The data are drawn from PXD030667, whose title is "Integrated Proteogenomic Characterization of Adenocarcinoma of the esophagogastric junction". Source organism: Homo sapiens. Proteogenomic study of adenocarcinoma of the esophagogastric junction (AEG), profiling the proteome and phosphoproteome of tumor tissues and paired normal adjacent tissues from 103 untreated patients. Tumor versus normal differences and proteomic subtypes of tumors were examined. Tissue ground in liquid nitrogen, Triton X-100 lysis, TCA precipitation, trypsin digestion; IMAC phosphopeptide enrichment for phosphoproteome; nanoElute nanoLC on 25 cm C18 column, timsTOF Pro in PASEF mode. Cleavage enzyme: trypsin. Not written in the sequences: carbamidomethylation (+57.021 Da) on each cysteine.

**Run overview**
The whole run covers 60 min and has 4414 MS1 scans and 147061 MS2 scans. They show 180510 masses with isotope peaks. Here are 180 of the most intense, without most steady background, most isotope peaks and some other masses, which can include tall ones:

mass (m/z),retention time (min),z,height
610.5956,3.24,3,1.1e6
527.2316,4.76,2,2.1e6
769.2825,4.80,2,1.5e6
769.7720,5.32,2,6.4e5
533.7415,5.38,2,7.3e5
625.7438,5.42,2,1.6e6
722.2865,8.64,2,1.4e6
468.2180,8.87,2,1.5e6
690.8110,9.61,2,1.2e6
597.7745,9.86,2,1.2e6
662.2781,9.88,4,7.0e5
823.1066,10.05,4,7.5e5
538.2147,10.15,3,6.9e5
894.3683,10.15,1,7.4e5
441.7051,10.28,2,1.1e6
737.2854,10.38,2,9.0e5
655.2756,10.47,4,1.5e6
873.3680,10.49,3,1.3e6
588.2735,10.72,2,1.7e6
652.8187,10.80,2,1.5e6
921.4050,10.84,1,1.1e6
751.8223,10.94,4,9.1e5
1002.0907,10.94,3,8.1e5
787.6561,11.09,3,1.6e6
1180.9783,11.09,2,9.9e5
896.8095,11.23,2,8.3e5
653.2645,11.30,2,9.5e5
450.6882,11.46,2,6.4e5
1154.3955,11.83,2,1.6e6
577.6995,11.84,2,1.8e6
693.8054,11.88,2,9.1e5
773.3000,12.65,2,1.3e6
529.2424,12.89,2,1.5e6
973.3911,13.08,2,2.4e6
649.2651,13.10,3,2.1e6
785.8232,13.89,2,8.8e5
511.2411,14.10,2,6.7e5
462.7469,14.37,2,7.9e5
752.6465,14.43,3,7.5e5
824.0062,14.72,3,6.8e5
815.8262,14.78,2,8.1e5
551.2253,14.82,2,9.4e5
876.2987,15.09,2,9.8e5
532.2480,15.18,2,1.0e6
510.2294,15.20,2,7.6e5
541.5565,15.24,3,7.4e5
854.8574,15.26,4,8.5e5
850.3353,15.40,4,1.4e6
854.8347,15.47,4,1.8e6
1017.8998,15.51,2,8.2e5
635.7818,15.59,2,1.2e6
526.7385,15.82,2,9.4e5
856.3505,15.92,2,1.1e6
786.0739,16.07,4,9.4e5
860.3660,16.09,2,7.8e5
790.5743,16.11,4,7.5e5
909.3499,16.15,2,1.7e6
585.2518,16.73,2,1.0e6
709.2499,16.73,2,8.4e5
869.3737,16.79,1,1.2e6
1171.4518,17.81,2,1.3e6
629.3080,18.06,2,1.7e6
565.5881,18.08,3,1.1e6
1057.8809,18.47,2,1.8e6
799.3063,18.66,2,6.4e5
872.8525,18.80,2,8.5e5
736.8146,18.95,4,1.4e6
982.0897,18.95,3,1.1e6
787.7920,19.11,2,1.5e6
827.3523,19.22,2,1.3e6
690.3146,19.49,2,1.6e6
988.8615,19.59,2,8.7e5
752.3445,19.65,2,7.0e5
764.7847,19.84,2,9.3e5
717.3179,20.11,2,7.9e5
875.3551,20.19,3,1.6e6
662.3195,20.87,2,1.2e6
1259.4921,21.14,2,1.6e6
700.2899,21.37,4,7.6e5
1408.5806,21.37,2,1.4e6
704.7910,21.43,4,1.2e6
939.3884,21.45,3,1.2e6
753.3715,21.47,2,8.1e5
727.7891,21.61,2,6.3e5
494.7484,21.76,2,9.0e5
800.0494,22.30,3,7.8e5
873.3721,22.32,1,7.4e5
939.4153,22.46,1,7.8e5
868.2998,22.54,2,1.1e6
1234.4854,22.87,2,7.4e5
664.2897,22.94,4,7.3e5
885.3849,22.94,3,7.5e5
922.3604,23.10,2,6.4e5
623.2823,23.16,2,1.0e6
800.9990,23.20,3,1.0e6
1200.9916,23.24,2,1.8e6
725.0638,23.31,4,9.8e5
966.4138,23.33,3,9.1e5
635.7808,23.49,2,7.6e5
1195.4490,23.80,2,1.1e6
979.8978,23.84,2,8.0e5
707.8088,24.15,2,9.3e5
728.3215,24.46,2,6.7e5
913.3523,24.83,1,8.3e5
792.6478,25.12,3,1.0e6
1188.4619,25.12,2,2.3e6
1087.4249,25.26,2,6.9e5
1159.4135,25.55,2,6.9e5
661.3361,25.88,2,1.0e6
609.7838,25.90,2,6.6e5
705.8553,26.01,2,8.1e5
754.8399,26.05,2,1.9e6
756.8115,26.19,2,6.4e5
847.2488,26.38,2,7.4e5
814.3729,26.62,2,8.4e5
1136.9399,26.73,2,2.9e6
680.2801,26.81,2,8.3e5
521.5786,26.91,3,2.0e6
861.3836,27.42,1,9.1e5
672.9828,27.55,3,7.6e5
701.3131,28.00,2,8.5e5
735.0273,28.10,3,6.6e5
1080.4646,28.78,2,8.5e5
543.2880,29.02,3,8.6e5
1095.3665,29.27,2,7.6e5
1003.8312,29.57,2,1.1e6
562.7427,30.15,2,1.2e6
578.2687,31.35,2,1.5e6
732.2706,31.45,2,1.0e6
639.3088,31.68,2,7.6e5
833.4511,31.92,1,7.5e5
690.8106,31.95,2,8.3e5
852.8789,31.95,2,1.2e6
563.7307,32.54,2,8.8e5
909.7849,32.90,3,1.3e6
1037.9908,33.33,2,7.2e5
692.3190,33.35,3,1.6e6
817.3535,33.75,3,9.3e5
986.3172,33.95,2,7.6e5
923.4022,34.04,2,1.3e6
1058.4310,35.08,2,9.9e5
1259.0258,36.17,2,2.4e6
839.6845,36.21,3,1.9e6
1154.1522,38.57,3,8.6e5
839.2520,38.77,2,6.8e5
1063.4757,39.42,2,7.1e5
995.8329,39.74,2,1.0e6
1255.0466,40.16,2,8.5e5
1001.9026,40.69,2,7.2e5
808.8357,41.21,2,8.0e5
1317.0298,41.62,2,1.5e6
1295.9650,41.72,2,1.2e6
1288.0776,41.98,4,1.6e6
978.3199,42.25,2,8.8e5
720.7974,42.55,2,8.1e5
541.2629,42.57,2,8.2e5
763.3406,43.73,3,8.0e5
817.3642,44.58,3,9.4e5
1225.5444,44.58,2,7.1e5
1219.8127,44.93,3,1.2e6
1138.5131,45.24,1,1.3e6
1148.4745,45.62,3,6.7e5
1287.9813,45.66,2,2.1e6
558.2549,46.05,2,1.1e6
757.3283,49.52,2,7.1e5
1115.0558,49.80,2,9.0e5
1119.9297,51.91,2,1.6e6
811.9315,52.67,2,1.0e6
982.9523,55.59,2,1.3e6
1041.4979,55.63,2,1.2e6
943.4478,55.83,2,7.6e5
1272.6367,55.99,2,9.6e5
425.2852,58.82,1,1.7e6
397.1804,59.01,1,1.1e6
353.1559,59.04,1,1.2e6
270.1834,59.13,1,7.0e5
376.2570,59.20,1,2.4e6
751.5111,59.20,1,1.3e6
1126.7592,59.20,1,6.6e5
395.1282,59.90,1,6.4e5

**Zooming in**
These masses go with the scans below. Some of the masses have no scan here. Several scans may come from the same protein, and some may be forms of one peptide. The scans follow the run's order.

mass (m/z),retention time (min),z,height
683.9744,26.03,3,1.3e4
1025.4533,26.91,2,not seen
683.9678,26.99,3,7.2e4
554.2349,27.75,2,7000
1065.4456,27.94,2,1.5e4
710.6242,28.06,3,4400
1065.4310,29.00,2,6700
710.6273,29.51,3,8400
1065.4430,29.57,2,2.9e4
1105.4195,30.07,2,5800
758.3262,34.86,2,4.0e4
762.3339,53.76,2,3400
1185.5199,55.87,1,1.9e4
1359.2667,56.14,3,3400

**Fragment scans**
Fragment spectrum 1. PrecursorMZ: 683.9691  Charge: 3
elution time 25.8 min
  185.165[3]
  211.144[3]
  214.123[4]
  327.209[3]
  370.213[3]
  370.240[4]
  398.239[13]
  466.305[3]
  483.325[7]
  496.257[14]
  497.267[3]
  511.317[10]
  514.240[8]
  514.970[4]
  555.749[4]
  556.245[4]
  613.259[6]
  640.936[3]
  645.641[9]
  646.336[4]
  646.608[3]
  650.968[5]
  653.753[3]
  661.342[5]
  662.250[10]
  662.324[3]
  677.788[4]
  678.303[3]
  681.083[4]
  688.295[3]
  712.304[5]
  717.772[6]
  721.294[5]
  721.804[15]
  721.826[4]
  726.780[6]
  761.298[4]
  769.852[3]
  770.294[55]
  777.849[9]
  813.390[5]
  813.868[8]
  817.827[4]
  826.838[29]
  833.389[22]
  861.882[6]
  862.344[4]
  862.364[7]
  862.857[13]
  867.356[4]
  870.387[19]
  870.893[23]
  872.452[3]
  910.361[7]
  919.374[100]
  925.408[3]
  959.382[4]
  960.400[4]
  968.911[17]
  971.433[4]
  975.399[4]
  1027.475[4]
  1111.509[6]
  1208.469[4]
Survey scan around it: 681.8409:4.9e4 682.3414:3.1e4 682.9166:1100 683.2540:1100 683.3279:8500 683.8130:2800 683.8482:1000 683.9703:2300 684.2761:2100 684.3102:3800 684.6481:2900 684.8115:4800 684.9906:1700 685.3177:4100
Annotated peaks:
| m/z | ion |
|---|---|
| 496.257 | y4 |
| 833.389 | y7 +SSY |
| 1027.475 | y9 +GH |
| 514.240 | y9 2+ |
| 1208.469 | y10 +T(+79.97) |
| 662.250 | y11 2+ +D |
| 726.780 | y12 2+ +E |
| 770.294 | y13 2+ +S |
| 826.838 | y14 2+ +L |
| 862.364 | y15 2+ +A |
| 919.374 | y16 2+ +N |
| 968.911 | y17 2+ +V |
| 327.209 | b3 +LVN |
| 398.239 | b4 +A |
| 511.317 | b5 +L |
| 555.749 | y10-H3PO4 2+ |
| 613.259 | y11-H3PO4 2+ |
| 653.753 | y11-NH3 2+ |
| 677.788 | y12-H3PO4 2+ |
| 717.772 | y12-H2O 2+ |
| 721.294 | y13-H3PO4 2+ |
| 761.298 | y13-H2O 2+ |
| 777.849 | y14-H3PO4 2+ |
| 870.387 | y16-H3PO4 2+ |
| 910.361 | y16-H2O 2+ |
| 960.400 | y17-NH3 2+ |
| 817.827 | b15-NH3 2+ |
| 185.165 | a2 |
| 483.325 | a5 |
| 678.303 | prec-NH3 3+ |
| 870.893 | y16-H3PO4 2+ isotope |
Possible sequences: {"LVNALSEDT(+79.97)GHSSYPSHR": "99%"}

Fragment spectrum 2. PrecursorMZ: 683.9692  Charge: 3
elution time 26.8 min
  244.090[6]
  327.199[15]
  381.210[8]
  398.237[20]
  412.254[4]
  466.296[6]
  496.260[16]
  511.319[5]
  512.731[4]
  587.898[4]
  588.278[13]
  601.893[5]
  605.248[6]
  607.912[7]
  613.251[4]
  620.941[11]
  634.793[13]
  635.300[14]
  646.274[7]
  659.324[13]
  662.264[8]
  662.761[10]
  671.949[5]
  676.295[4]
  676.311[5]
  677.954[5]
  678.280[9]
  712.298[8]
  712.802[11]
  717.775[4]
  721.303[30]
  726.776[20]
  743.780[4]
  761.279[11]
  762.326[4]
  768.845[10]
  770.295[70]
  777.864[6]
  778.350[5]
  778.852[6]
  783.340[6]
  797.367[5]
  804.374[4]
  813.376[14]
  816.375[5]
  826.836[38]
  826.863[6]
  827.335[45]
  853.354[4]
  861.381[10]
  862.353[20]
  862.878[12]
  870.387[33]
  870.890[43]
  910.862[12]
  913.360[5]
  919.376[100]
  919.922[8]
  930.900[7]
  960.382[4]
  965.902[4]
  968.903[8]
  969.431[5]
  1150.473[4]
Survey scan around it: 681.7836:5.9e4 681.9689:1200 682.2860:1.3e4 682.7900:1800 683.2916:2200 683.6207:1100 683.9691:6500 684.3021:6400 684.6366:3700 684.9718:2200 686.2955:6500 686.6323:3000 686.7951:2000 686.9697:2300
Same precursor as scan 1. A modification may sit on another residue here, which would move the fragments between the two sites. The peaks in common include that scan's y4, y11 2+, y12 2+, y13 2+, y14 2+, y15 2+, y16 2+ and y17 2+.
Annotated peaks:
| m/z | ion |
|---|---|
| 496.260 | y4 |
| 659.324 | y5 +Y |
| 913.360 | y7 +SS(+79.97) |
| 662.264 | y11 2+ |
| 726.776 | y12 2+ +E |
| 770.295 | y13 2+ +S |
| 826.836 | y14 2+ +L |
| 862.353 | y15 2+ +A |
| 919.376 | y16 2+ +N |
| 613.251 | y16 3+ |
| 968.903 | y17 2+ +V |
| 646.274 | y17 3+ |
| 327.199 | b3 +LVN |
| 398.237 | b4 +A |
| 511.319 | b5 +L |
| 717.775 | y12-H2O 2+ |
| 721.303 | y13-H3PO4 2+ |
| 761.279 | y13-H2O 2+ |
| 813.376 | y15-H3PO4 2+ |
| 853.354 | y15-H2O 2+ |
| 870.387 | y16-H3PO4 2+ |
| 910.862 | y16-NH3 2+ |
| 919.922 | y17-H3PO4 2+ |
| 960.382 | y17-NH3 2+ |
| 381.210 | b4-NH3 |
| 662.761 | y11 2+ isotope |
| 827.335 | y14 2+ isotope |
| 870.890 | y16-H3PO4 2+ isotope |
Possible sequences: {"LVNALSEDTGHSS(+79.97)YPSHR": "60%", "LVNALSEDTGHS(+79.97)SYPSHR": "35%"}

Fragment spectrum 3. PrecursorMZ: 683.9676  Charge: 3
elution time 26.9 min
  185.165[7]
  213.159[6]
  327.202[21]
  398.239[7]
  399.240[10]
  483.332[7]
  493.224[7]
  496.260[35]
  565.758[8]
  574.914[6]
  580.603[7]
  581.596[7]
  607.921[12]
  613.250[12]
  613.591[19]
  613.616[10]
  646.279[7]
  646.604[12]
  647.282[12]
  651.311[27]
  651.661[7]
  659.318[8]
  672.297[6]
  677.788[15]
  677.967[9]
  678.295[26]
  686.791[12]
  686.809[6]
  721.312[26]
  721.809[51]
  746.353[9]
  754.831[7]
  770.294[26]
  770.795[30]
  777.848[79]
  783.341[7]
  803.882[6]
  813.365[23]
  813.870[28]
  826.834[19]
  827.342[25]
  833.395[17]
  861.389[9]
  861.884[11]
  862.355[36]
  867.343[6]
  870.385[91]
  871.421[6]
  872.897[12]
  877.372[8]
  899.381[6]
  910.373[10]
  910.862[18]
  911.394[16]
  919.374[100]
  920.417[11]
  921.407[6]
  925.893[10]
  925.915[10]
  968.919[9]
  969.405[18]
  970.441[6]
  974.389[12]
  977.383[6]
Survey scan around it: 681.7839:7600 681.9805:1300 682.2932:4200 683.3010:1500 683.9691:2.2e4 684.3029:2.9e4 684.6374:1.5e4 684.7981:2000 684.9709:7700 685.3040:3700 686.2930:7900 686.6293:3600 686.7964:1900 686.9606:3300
Same precursor as scan 1. A modification may sit on another residue here, which would move the fragments between the two sites. Shared peaks include scan 1's b4, y4, y7, y13 2+, y14 2+, y15 2+, y16 2+ and y17 2+.
Annotated peaks:
| m/z | ion |
|---|---|
| 496.260 | y4 |
| 659.318 | y5 +Y |
| 746.353 | y6 +S |
| 833.395 | y7 +S |
| 970.441 | y8 +H |
| 686.791 | y12 2+ |
| 770.294 | y13 2+ +S(+79.97) |
| 826.834 | y14 2+ +L |
| 862.355 | y15 2+ +A |
| 919.374 | y16 2+ +N |
| 613.250 | y16 3+ |
| 968.919 | y17 2+ +V |
| 646.279 | y17 3+ |
| 213.159 | b2 +LV |
| 327.202 | b3 +N |
| 398.239 | b4 +A |
| 677.788 | y12-H2O 2+ |
| 721.312 | y13-H3PO4 2+ |
| 777.848 | y14-H3PO4 2+ |
| 813.365 | y15-H3PO4 2+ |
| 870.385 | y16-H3PO4 2+ |
| 910.373 | y16-H2O 2+ |
| 910.862 | y16-NH3 2+ |
| 185.165 | a2 |
| 651.311 | prec-H3PO4 3+ |
| 677.967 | prec-H2O 3+ |
| 678.295 | prec-NH3 3+ |
| 770.795 | y13 2+ isotope |
| 813.870 | y15-H3PO4 2+ isotope |
| 827.342 | y14 2+ isotope |
Possible sequences: {"LVNALS(+79.97)EDTGHSSYPSHR": "55%", "LVNALSEDT(+79.97)GHSSYPSHR": "45%"}

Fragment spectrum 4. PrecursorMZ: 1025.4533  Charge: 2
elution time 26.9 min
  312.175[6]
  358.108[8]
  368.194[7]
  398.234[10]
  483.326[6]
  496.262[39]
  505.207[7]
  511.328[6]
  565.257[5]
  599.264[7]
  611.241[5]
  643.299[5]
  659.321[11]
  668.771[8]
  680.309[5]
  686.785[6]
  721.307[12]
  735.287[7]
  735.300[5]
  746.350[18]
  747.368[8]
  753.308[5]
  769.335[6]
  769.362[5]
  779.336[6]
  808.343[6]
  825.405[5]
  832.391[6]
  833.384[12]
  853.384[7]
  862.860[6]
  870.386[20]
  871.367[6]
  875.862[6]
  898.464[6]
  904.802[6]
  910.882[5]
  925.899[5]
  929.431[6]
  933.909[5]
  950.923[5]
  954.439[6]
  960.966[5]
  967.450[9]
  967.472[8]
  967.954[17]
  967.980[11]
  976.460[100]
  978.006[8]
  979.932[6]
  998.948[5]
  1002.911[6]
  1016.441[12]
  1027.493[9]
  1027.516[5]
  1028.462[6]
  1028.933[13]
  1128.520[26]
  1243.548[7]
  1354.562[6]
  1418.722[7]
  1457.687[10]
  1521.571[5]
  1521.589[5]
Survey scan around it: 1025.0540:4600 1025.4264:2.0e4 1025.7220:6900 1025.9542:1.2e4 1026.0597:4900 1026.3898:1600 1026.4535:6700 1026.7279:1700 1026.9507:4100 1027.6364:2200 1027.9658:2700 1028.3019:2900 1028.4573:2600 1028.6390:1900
Same neutral mass as scan 1, at another charge. A modification may sit on another residue here, which would move the fragments between the two sites. Shared peaks include that scan's b4, b5, y4 and y7.
Annotated peaks:
| m/z | ion |
|---|---|
| 312.175 | y2 +HR |
| 496.262 | y4 +PS |
| 659.321 | y5 +Y |
| 746.350 | y6 +S |
| 833.384 | y7 +S |
| 1128.520 | y10 +TGH |
| 1243.548 | y11 +D |
| 686.785 | y12 2+ +E |
| 398.234 | b4 |
| 511.328 | b5 +L |
| 1354.562 | y12-H2O |
| 1521.571 | y13-H2O |
| 721.307 | y13-H3PO4 2+ |
| 870.386 | y16-H3PO4 2+ |
| 910.882 | y16-NH3 2+ |
| 483.326 | a5 |
| 976.460 | prec-H3PO4 2+ |
| 1016.441 | prec-H2O 2+ |
Possible sequences: {"LVNALS(+79.97)EDTGHSSYPSHR": "98%"}

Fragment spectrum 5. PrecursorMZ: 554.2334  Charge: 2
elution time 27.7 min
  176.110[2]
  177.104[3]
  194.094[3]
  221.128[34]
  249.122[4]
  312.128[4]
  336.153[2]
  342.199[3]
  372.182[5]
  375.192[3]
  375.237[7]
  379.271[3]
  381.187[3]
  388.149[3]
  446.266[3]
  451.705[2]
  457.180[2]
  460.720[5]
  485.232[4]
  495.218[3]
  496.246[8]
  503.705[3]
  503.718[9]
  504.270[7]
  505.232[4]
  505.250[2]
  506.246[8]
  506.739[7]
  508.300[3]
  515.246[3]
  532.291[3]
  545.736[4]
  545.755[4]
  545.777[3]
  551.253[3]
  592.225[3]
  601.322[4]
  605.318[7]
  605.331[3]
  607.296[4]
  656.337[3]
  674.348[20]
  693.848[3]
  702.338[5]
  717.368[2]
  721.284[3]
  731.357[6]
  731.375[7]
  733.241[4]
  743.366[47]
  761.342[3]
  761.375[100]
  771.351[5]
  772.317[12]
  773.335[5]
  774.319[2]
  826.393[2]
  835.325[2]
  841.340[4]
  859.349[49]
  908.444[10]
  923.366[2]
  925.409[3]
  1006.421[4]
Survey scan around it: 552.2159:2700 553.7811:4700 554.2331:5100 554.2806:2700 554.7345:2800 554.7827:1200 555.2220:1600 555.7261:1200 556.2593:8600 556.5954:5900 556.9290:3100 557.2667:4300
Annotated peaks:
| m/z | ion |
|---|---|
| 375.237 | y3 +SLR |
| 504.270 | y4 +E |
| 605.331 | y5 +T |
| 772.317 | y6 +S(+79.97) |
| 859.349 | y7 +S |
| 1006.421 | y8 +F |
| 503.718 | y8 2+ |
| 249.122 | b2 +TF |
| 336.153 | b3 +S |
| 733.241 | b6 +S(+79.97)TE |
| 674.348 | y6-H3PO4 |
| 761.375 | y7-H3PO4 |
| 841.340 | y7-H2O |
| 381.187 | y7-H3PO4 2+ |
| 908.444 | y8-H3PO4 |
| 221.128 | a2 |
| 505.250 | prec-H3PO4 2+ |
Possible sequences: {"TFSS(+79.97)TESLR": "95%"}

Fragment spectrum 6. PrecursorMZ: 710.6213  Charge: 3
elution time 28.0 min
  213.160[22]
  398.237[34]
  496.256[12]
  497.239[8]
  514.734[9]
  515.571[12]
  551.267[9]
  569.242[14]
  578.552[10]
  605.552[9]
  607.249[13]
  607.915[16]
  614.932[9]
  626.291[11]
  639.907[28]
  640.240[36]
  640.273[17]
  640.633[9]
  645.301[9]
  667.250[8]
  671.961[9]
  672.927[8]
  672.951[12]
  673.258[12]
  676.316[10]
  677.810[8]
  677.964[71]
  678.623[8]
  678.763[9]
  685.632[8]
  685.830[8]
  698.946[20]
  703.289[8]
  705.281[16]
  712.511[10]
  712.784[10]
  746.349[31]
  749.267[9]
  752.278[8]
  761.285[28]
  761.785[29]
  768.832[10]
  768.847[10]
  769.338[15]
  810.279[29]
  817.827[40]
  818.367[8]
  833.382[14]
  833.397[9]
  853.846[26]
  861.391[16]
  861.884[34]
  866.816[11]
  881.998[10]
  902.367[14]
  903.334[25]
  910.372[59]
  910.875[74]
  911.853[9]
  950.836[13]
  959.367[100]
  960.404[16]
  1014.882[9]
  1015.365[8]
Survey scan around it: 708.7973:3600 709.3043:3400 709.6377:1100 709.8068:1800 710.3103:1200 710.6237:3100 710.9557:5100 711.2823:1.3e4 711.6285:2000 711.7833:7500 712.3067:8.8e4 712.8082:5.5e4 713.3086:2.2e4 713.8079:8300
Relative to scan 4, this peptide measures about 79.95 Da heavier. The peaks in common include scan 4's b4, y4, y6 and y7.
Annotated peaks:
| m/z | ion |
|---|---|
| 496.256 | y4 |
| 746.349 | y6 +SY |
| 833.397 | y7 +S |
| 810.279 | y13 2+ |
| 866.816 | y14 2+ +L |
| 959.367 | y16 2+ +NA |
| 639.907 | y16 3+ |
| 672.927 | y17 3+ +V |
| 213.160 | b2 +LV |
| 398.237 | b4 +NA |
| 761.285 | y13-H3PO4 2+ |
| 817.827 | y14-H3PO4 2+ |
| 910.372 | y16-H3PO4 2+ |
| 950.836 | y16-NH3 2+ |
| 640.240 | b11-H2O 2+ |
| 768.832 | b14-H3PO4 2+ |
| 677.964 | prec-H3PO4 3+ |
| 673.258 | y17 3+ isotope |
| 761.785 | y13-H3PO4 2+ isotope |
| 769.338 | b14-H3PO4 2+ isotope |
| 910.875 | y16-H3PO4 2+ isotope |
Possible sequences: {"LVNALS(+79.97)EDT(+79.97)GHSSYPSHR": "70%", "LVNALSEDT(+79.97)GHS(+79.97)SYPSHR": "5%"}

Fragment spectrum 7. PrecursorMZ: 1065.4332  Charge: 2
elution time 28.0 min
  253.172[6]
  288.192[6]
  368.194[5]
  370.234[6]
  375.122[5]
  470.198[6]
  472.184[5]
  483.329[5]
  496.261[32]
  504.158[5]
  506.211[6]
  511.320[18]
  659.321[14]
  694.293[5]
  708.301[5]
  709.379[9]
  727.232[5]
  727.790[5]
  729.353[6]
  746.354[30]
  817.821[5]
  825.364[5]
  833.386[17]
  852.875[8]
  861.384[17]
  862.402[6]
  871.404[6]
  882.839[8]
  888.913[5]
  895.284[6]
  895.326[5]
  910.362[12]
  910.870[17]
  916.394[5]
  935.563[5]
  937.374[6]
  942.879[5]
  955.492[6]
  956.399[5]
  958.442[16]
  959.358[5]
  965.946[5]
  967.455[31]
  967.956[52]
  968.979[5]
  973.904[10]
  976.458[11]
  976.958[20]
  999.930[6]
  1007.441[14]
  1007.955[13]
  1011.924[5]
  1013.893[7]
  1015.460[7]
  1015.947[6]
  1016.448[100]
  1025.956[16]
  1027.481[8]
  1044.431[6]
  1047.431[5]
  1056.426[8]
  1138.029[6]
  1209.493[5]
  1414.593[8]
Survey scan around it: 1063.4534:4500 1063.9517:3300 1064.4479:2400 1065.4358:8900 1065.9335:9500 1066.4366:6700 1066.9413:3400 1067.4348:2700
Compared with scan 4, the neutral mass is about 79.96 Da heavier. Recurring here: scan 4's b5, y4, y5, y6 and y7.
Annotated peaks:
| m/z | ion |
|---|---|
| 496.261 | y4 |
| 659.321 | y5 +Y |
| 746.354 | y6 +S |
| 833.386 | y7 +S |
| 959.358 | y16 2+ |
| 511.320 | b5 |
| 910.362 | y16-H3PO4 2+ |
| 709.379 | b7-H3PO4 |
| 483.329 | a5 |
| 1016.448 | prec-H3PO4 2+ |
| 1056.426 | prec-H2O 2+ |
| 910.870 | y16-H3PO4 2+ isotope |
Possible sequences: {"LVNALS(+79.97)EDT(+79.97)GHSSYPSHR": "85%"}

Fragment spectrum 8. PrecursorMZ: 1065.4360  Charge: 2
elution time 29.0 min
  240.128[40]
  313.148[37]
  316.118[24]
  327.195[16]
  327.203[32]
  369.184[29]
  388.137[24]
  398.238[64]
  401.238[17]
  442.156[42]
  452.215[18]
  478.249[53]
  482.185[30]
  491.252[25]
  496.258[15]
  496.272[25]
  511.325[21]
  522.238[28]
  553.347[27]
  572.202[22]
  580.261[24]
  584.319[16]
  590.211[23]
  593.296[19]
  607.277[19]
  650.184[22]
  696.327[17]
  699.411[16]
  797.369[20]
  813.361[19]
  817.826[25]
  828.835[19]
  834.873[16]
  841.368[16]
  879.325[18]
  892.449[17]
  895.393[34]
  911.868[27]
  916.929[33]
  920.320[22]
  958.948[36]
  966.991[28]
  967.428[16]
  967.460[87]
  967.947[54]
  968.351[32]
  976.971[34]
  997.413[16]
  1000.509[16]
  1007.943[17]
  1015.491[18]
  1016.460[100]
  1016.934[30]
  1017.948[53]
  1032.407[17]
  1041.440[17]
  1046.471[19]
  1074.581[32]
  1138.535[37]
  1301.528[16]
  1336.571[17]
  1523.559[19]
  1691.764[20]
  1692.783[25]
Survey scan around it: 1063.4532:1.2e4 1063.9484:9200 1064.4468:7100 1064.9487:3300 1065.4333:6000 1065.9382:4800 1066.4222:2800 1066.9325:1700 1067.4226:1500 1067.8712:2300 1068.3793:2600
Annotated peaks:
| m/z | ion |
|---|---|
| 327.203 | b3 +LVN |
| 398.238 | b4 +A |
| 511.325 | b5 +L |
| 1000.509 | b10 |
| 478.249 | y4-H3PO4 |
| 1032.407 | y8-H3PO4 |
| 817.826 | b15-NH3 2+ |
| 1016.460 | prec-H3PO4 2+ |
Possible sequences: {"LVNALSEDTGHS(+79.97)SYPS(+79.97)HR": "45%", "LVNALSEDTGHSS(+79.97)YPS(+79.97)HR": "20%", "LVNALSEDTGHSSY(+79.97)PS(+79.97)HR": "5%"}

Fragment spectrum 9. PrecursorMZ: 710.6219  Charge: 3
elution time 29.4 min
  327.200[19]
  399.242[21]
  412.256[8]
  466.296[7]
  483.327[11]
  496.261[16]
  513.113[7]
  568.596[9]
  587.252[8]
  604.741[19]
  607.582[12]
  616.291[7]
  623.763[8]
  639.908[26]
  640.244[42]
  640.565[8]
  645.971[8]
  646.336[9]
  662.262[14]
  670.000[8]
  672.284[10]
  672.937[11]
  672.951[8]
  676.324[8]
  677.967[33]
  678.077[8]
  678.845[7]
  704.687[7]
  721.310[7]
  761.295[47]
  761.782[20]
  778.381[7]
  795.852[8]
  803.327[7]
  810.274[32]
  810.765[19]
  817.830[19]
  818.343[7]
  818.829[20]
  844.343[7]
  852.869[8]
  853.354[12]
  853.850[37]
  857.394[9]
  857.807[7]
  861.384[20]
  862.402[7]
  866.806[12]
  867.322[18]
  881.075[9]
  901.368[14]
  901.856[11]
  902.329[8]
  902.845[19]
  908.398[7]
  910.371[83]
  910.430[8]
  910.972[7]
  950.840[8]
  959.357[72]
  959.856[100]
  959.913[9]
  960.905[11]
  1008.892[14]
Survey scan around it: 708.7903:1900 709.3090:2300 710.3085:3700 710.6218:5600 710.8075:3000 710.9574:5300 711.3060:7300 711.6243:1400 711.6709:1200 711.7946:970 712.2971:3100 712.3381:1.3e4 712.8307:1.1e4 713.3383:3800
Annotated peaks:
| m/z | ion |
|---|---|
| 496.261 | y4 |
| 604.741 | y10 2+ |
| 662.262 | y11 2+ +D |
| 810.274 | y13 2+ +S(+79.97)E |
| 866.806 | y14 2+ +L |
| 902.329 | y15 2+ +A |
| 959.357 | y16 2+ +N |
| 639.908 | y16 3+ |
| 1008.892 | y17 2+ +V |
| 327.200 | b3 +LVN |
| 761.295 | y13-H3PO4 2+ |
| 817.830 | y14-H3PO4 2+ |
| 853.354 | y15-H3PO4 2+ |
| 910.371 | y16-H3PO4 2+ |
| 950.840 | y16-NH3 2+ |
| 959.913 | y17-H3PO4 2+ |
| 857.807 | b15-NH3 2+ |
| 677.967 | prec-H3PO4 3+ |
| 640.244 | y16 3+ isotope |
| 959.856 | y16 2+ isotope |
Possible sequences: {"LVNALS(+79.97)EDTGHSSY(+79.97)PSHR": "35%", "LVNALS(+79.97)EDTGHS(+79.97)SYPSHR": "20%", "LVNALS(+79.97)EDTGHSS(+79.97)YPSHR": "15%", "LVNALS(+79.97)EDT(+79.97)GHSSYPSHR": "10%"}

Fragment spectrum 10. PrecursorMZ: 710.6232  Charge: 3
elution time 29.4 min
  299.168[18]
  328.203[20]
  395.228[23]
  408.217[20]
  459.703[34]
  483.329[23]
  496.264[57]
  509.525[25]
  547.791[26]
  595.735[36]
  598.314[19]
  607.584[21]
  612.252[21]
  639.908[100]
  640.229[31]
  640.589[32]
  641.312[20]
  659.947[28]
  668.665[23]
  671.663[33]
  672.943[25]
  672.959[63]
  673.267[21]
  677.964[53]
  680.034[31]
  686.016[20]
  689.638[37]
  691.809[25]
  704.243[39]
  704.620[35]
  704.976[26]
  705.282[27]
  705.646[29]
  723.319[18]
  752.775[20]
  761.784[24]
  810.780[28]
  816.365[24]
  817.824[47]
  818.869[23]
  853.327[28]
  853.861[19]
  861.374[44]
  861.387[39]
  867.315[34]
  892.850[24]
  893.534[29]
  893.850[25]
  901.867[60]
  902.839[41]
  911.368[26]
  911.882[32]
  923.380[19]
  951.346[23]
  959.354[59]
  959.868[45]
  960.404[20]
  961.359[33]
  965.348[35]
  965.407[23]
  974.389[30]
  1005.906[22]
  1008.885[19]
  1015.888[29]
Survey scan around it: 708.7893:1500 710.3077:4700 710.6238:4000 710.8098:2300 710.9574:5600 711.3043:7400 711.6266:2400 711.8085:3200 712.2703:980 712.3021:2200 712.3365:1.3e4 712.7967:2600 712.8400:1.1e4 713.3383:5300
Annotated peaks:
| m/z | ion |
|---|---|
| 496.264 | y4 |
| 959.354 | y16 2+ |
| 639.908 | y16 3+ |
| 1008.885 | y17 2+ +V |
| 817.824 | b14 2+ |
| 641.312 | y5-H2O |
| 595.735 | y10-H3PO4 2+ |
| 677.964 | prec-H3PO4 3+ |
| 704.620 | prec-H2O 3+ |
Possible sequences: {"LVNALSEDTGHS(+79.97)S(+79.97)YPSHR": "15%", "LVNALSEDT(+79.97)GHS(+79.97)SYPSHR": "10%", "LVNALSEDTGHS(+79.97)SYPS(+79.97)HR": "5%", "LVNALSEDT(+79.97)GHSS(+79.97)YPSHR": "5%"}

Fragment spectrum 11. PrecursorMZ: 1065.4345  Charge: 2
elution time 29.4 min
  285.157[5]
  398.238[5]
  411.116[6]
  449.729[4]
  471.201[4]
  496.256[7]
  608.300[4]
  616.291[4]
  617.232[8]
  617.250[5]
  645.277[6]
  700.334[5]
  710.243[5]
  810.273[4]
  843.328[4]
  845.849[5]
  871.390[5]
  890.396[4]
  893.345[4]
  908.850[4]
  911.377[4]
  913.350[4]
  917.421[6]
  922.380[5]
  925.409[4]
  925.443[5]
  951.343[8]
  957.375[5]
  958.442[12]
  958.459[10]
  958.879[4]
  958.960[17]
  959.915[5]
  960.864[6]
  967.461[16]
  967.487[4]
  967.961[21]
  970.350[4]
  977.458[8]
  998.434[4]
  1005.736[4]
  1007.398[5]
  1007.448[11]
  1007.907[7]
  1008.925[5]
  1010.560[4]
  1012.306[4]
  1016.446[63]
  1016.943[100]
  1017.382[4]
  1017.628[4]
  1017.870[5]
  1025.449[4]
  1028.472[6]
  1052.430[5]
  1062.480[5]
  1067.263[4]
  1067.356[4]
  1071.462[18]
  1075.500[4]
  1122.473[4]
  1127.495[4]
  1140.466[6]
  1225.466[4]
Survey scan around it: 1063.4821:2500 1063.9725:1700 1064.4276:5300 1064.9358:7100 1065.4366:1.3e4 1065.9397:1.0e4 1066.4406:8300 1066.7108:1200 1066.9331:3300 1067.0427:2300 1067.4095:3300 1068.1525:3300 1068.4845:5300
Annotated peaks:
| m/z | ion |
|---|---|
| 496.256 | y4 |
| 913.350 | y7 +SS(+79.97)Y |
| 810.273 | y13 2+ |
| 398.238 | b4 |
| 922.380 | b8 |
| 893.345 | y15-H2O 2+ |
| 959.915 | y17-H3PO4 2+ |
| 925.443 | b9-H3PO4 |
| 1016.446 | prec-H3PO4 2+ |
| 1016.943 | prec-H3PO4 2+ isotope |
Possible sequences: {"LVNALS(+79.97)EDTGHSS(+79.97)YPSHR": "30%", "LVNALS(+79.97)EDTGHS(+79.97)SYPSHR": "25%", "LVNALS(+79.97)EDTGHSSY(+79.97)PSHR": "15%", "LVNALSEDT(+79.97)GHSS(+79.97)YPSHR": "5%"}

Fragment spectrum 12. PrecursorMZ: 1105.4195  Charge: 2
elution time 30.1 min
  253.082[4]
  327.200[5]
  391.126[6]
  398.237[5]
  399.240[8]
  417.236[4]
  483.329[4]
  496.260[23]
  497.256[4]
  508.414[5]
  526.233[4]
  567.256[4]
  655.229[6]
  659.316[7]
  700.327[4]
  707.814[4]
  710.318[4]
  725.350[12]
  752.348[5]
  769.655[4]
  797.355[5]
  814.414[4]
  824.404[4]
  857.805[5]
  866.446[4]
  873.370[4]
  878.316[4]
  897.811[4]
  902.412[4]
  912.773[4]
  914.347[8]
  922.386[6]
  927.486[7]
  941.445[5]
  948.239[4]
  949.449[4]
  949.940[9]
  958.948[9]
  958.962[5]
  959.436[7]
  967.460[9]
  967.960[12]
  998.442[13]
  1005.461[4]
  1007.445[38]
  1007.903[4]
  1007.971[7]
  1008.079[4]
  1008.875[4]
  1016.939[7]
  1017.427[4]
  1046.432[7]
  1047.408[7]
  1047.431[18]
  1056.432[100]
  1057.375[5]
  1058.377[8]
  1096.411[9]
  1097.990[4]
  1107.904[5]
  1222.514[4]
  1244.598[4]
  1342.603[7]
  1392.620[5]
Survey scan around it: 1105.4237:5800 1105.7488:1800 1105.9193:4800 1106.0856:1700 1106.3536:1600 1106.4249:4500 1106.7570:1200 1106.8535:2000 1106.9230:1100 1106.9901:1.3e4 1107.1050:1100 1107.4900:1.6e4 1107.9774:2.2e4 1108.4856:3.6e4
Annotated peaks:
| m/z | ion |
|---|---|
| 496.260 | y4 |
| 659.316 | y5 +Y |
| 327.200 | b3 +LVN |
| 398.237 | b4 +A |
| 922.386 | b8 |
| 824.404 | b8-H3PO4 |
| 897.811 | b15-NH3 2+ |
| 1056.432 | prec-H3PO4 2+ |
| 1096.411 | prec-H2O 2+ |
Possible sequences: {"LVNALS(+79.97)EDTGHS(+79.97)S(+79.97)YPSHR": "40%", "LVNALS(+79.97)EDT(+79.97)GHSS(+79.97)YPSHR": "15%", "LVNALS(+79.97)EDT(+79.97)GHS(+79.97)SYPSHR": "10%"}

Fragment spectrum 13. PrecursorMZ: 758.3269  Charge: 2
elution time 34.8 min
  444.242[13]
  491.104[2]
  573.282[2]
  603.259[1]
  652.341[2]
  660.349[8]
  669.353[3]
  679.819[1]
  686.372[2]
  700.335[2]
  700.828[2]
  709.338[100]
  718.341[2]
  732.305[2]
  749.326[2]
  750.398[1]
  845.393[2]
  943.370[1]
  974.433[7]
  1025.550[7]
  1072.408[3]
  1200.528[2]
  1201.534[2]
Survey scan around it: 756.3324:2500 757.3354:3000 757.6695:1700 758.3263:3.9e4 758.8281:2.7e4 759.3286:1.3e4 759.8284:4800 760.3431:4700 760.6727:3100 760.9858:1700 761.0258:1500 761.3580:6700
Annotated peaks:
| m/z | ion |
|---|---|
| 444.242 | y4 |
| 573.282 | y5 +E |
| 686.372 | y6 +L |
| 1025.550 | y9 +PLE |
| 491.104 | b3 +S(+79.97)RS(+79.97) |
| 943.370 | b7 |
| 1072.408 | b8 +E |
| 669.353 | y6-NH3 |
| 603.259 | b5-H3PO4 |
| 732.305 | b6-H3PO4 |
| 845.393 | b7-H3PO4 |
| 974.433 | b8-H3PO4 |
| 1200.528 | b10-H3PO4 |
| 709.338 | prec-H3PO4 2+ |
| 749.326 | prec-H2O 2+ |
| 1201.534 | b10-H3PO4 isotope |
Possible sequences: {"S(+79.97)RS(+79.97)PLELEPEAK": "99%"}

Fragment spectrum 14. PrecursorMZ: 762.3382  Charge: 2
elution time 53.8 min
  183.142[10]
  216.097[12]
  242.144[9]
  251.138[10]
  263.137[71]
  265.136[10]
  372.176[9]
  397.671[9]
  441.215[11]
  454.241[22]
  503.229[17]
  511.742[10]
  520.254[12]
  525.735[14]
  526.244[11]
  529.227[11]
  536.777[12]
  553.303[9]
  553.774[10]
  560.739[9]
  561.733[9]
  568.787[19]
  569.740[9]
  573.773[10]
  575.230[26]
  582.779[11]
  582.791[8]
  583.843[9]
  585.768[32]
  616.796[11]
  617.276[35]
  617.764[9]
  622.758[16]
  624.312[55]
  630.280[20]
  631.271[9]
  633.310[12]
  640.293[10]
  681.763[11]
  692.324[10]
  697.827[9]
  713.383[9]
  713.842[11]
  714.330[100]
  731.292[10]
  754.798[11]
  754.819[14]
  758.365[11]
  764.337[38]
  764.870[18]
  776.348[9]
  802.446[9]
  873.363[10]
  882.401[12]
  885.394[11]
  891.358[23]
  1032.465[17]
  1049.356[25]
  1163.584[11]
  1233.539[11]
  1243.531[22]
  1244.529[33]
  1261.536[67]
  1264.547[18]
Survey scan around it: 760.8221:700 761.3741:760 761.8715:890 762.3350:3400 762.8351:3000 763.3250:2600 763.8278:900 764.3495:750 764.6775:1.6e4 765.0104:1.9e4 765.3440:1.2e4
Annotated peaks:
| m/z | ion |
|---|---|
| 263.137 | y2 +PF |
| 633.310 | y5 +PCI |
| 697.827 | y12 2+ |
| 553.303 | b5 |
| 891.358 | b8 +GS(+79.97)N |
| 1261.536 | b11 +PCI |
| 631.271 | b11 2+ |
| 873.363 | b8-H2O |
| 525.735 | b10-H3PO4 2+ |
| 1163.584 | b11-H3PO4 |
| 1243.531 | b11-H2O |
| 1244.529 | b11-NH3 |
| 622.758 | b11-NH3 2+ |
| 1233.539 | a11 |
Possible sequences: {"ERPGLGS(+79.97)NPCIPF": "50%"}

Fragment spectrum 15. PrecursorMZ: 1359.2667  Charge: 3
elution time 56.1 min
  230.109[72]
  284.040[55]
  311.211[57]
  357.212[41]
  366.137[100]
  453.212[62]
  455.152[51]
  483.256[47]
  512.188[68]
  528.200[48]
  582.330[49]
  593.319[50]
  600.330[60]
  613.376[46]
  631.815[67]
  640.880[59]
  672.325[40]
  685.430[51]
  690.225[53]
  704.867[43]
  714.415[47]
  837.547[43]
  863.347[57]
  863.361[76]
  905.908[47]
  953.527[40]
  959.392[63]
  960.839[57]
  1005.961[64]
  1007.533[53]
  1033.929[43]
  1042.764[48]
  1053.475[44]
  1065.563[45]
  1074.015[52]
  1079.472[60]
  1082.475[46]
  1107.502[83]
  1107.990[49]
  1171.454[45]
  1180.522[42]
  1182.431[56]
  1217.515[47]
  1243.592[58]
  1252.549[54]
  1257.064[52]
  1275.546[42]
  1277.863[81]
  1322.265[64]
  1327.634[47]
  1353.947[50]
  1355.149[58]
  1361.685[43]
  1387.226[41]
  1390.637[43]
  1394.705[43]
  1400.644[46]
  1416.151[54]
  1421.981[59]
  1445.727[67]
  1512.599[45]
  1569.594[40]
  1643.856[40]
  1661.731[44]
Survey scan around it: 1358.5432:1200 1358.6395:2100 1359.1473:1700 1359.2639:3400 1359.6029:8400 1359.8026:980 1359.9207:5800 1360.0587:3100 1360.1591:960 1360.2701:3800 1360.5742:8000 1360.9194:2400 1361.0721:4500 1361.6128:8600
Annotated peaks:
| m/z | ion |
|---|---|
| 1007.533 | y8 |
| 1416.151 | y25 2+ |
| 593.319 | y5-NH3 |
Possible sequences: {"CMRGEAGGGASGGPQGPSDKGFACSLCPFATHYPNHLAR": "10%", "LLTAAELLLDYDTGSEEAEEGAESSQEPVAHT(+79.97)VS(+79.97)EPK": "10%", "LLTAAELLLDYDTGSEEAEEGAES(+79.97)SQEPVAHTVS(+79.97)EPK": "5%", "LLTAAELLLDYDTGSEEAEEGAESS(+79.97)QEPVAHTVS(+79.97)EPK": "5%"}

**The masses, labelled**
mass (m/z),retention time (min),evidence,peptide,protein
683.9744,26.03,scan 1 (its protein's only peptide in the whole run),LVNALSEDT(+79.97)GHSSYPSHR,CMKLR1 (rests on one peptide)
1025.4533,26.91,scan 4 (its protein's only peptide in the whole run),LVNALS(+79.97)EDTGHSSYPSHR,CMKLR1 (rests on one peptide)
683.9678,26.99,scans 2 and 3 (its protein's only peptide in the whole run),LVNALSEDTGHSS(+79.97)YPSHR (site uncertain),CMKLR1 (rests on one peptide)
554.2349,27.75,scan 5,TFSS(+79.97)TESLR,GOLGA2
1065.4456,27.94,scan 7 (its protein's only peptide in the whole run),LVNALS(+79.97)EDT(+79.97)GHSSYPSHR,CMKLR1 (rests on one peptide)
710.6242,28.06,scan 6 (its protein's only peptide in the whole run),LVNALS(+79.97)EDT(+79.97)GHSSYPSHR (uncertain),"CMKLR1, if the peptide is right (rests on one peptide)"
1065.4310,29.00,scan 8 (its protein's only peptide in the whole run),LVNALSEDTGHS(+79.97)SYPS(+79.97)HR (only a guess),"CMKLR1, if the peptide is right (rests on one peptide)"
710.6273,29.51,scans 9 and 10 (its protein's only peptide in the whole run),LVNALS(+79.97)EDTGHSSY(+79.97)PSHR (site uncertain),CMKLR1 (rests on one peptide)
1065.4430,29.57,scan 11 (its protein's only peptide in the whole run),LVNALS(+79.97)EDTGHSS(+79.97)YPSHR (only a guess),"CMKLR1, if the peptide is right (rests on one peptide)"
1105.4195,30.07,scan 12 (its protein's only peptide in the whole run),LVNALS(+79.97)EDTGHS(+79.97)S(+79.97)YPSHR (only a guess),"CMKLR1, if the peptide is right (rests on one peptide)"
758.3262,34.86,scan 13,S(+79.97)RS(+79.97)PLELEPEAK,DDB2
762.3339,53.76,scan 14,ERPGLGS(+79.97)NPCIPF (only a guess),"GOLGA2, if the peptide is right"
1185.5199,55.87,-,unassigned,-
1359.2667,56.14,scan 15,CMRGEAGGGASGGPQGPSDKGFACSLCPFATHYPNHLAR (only a guess),-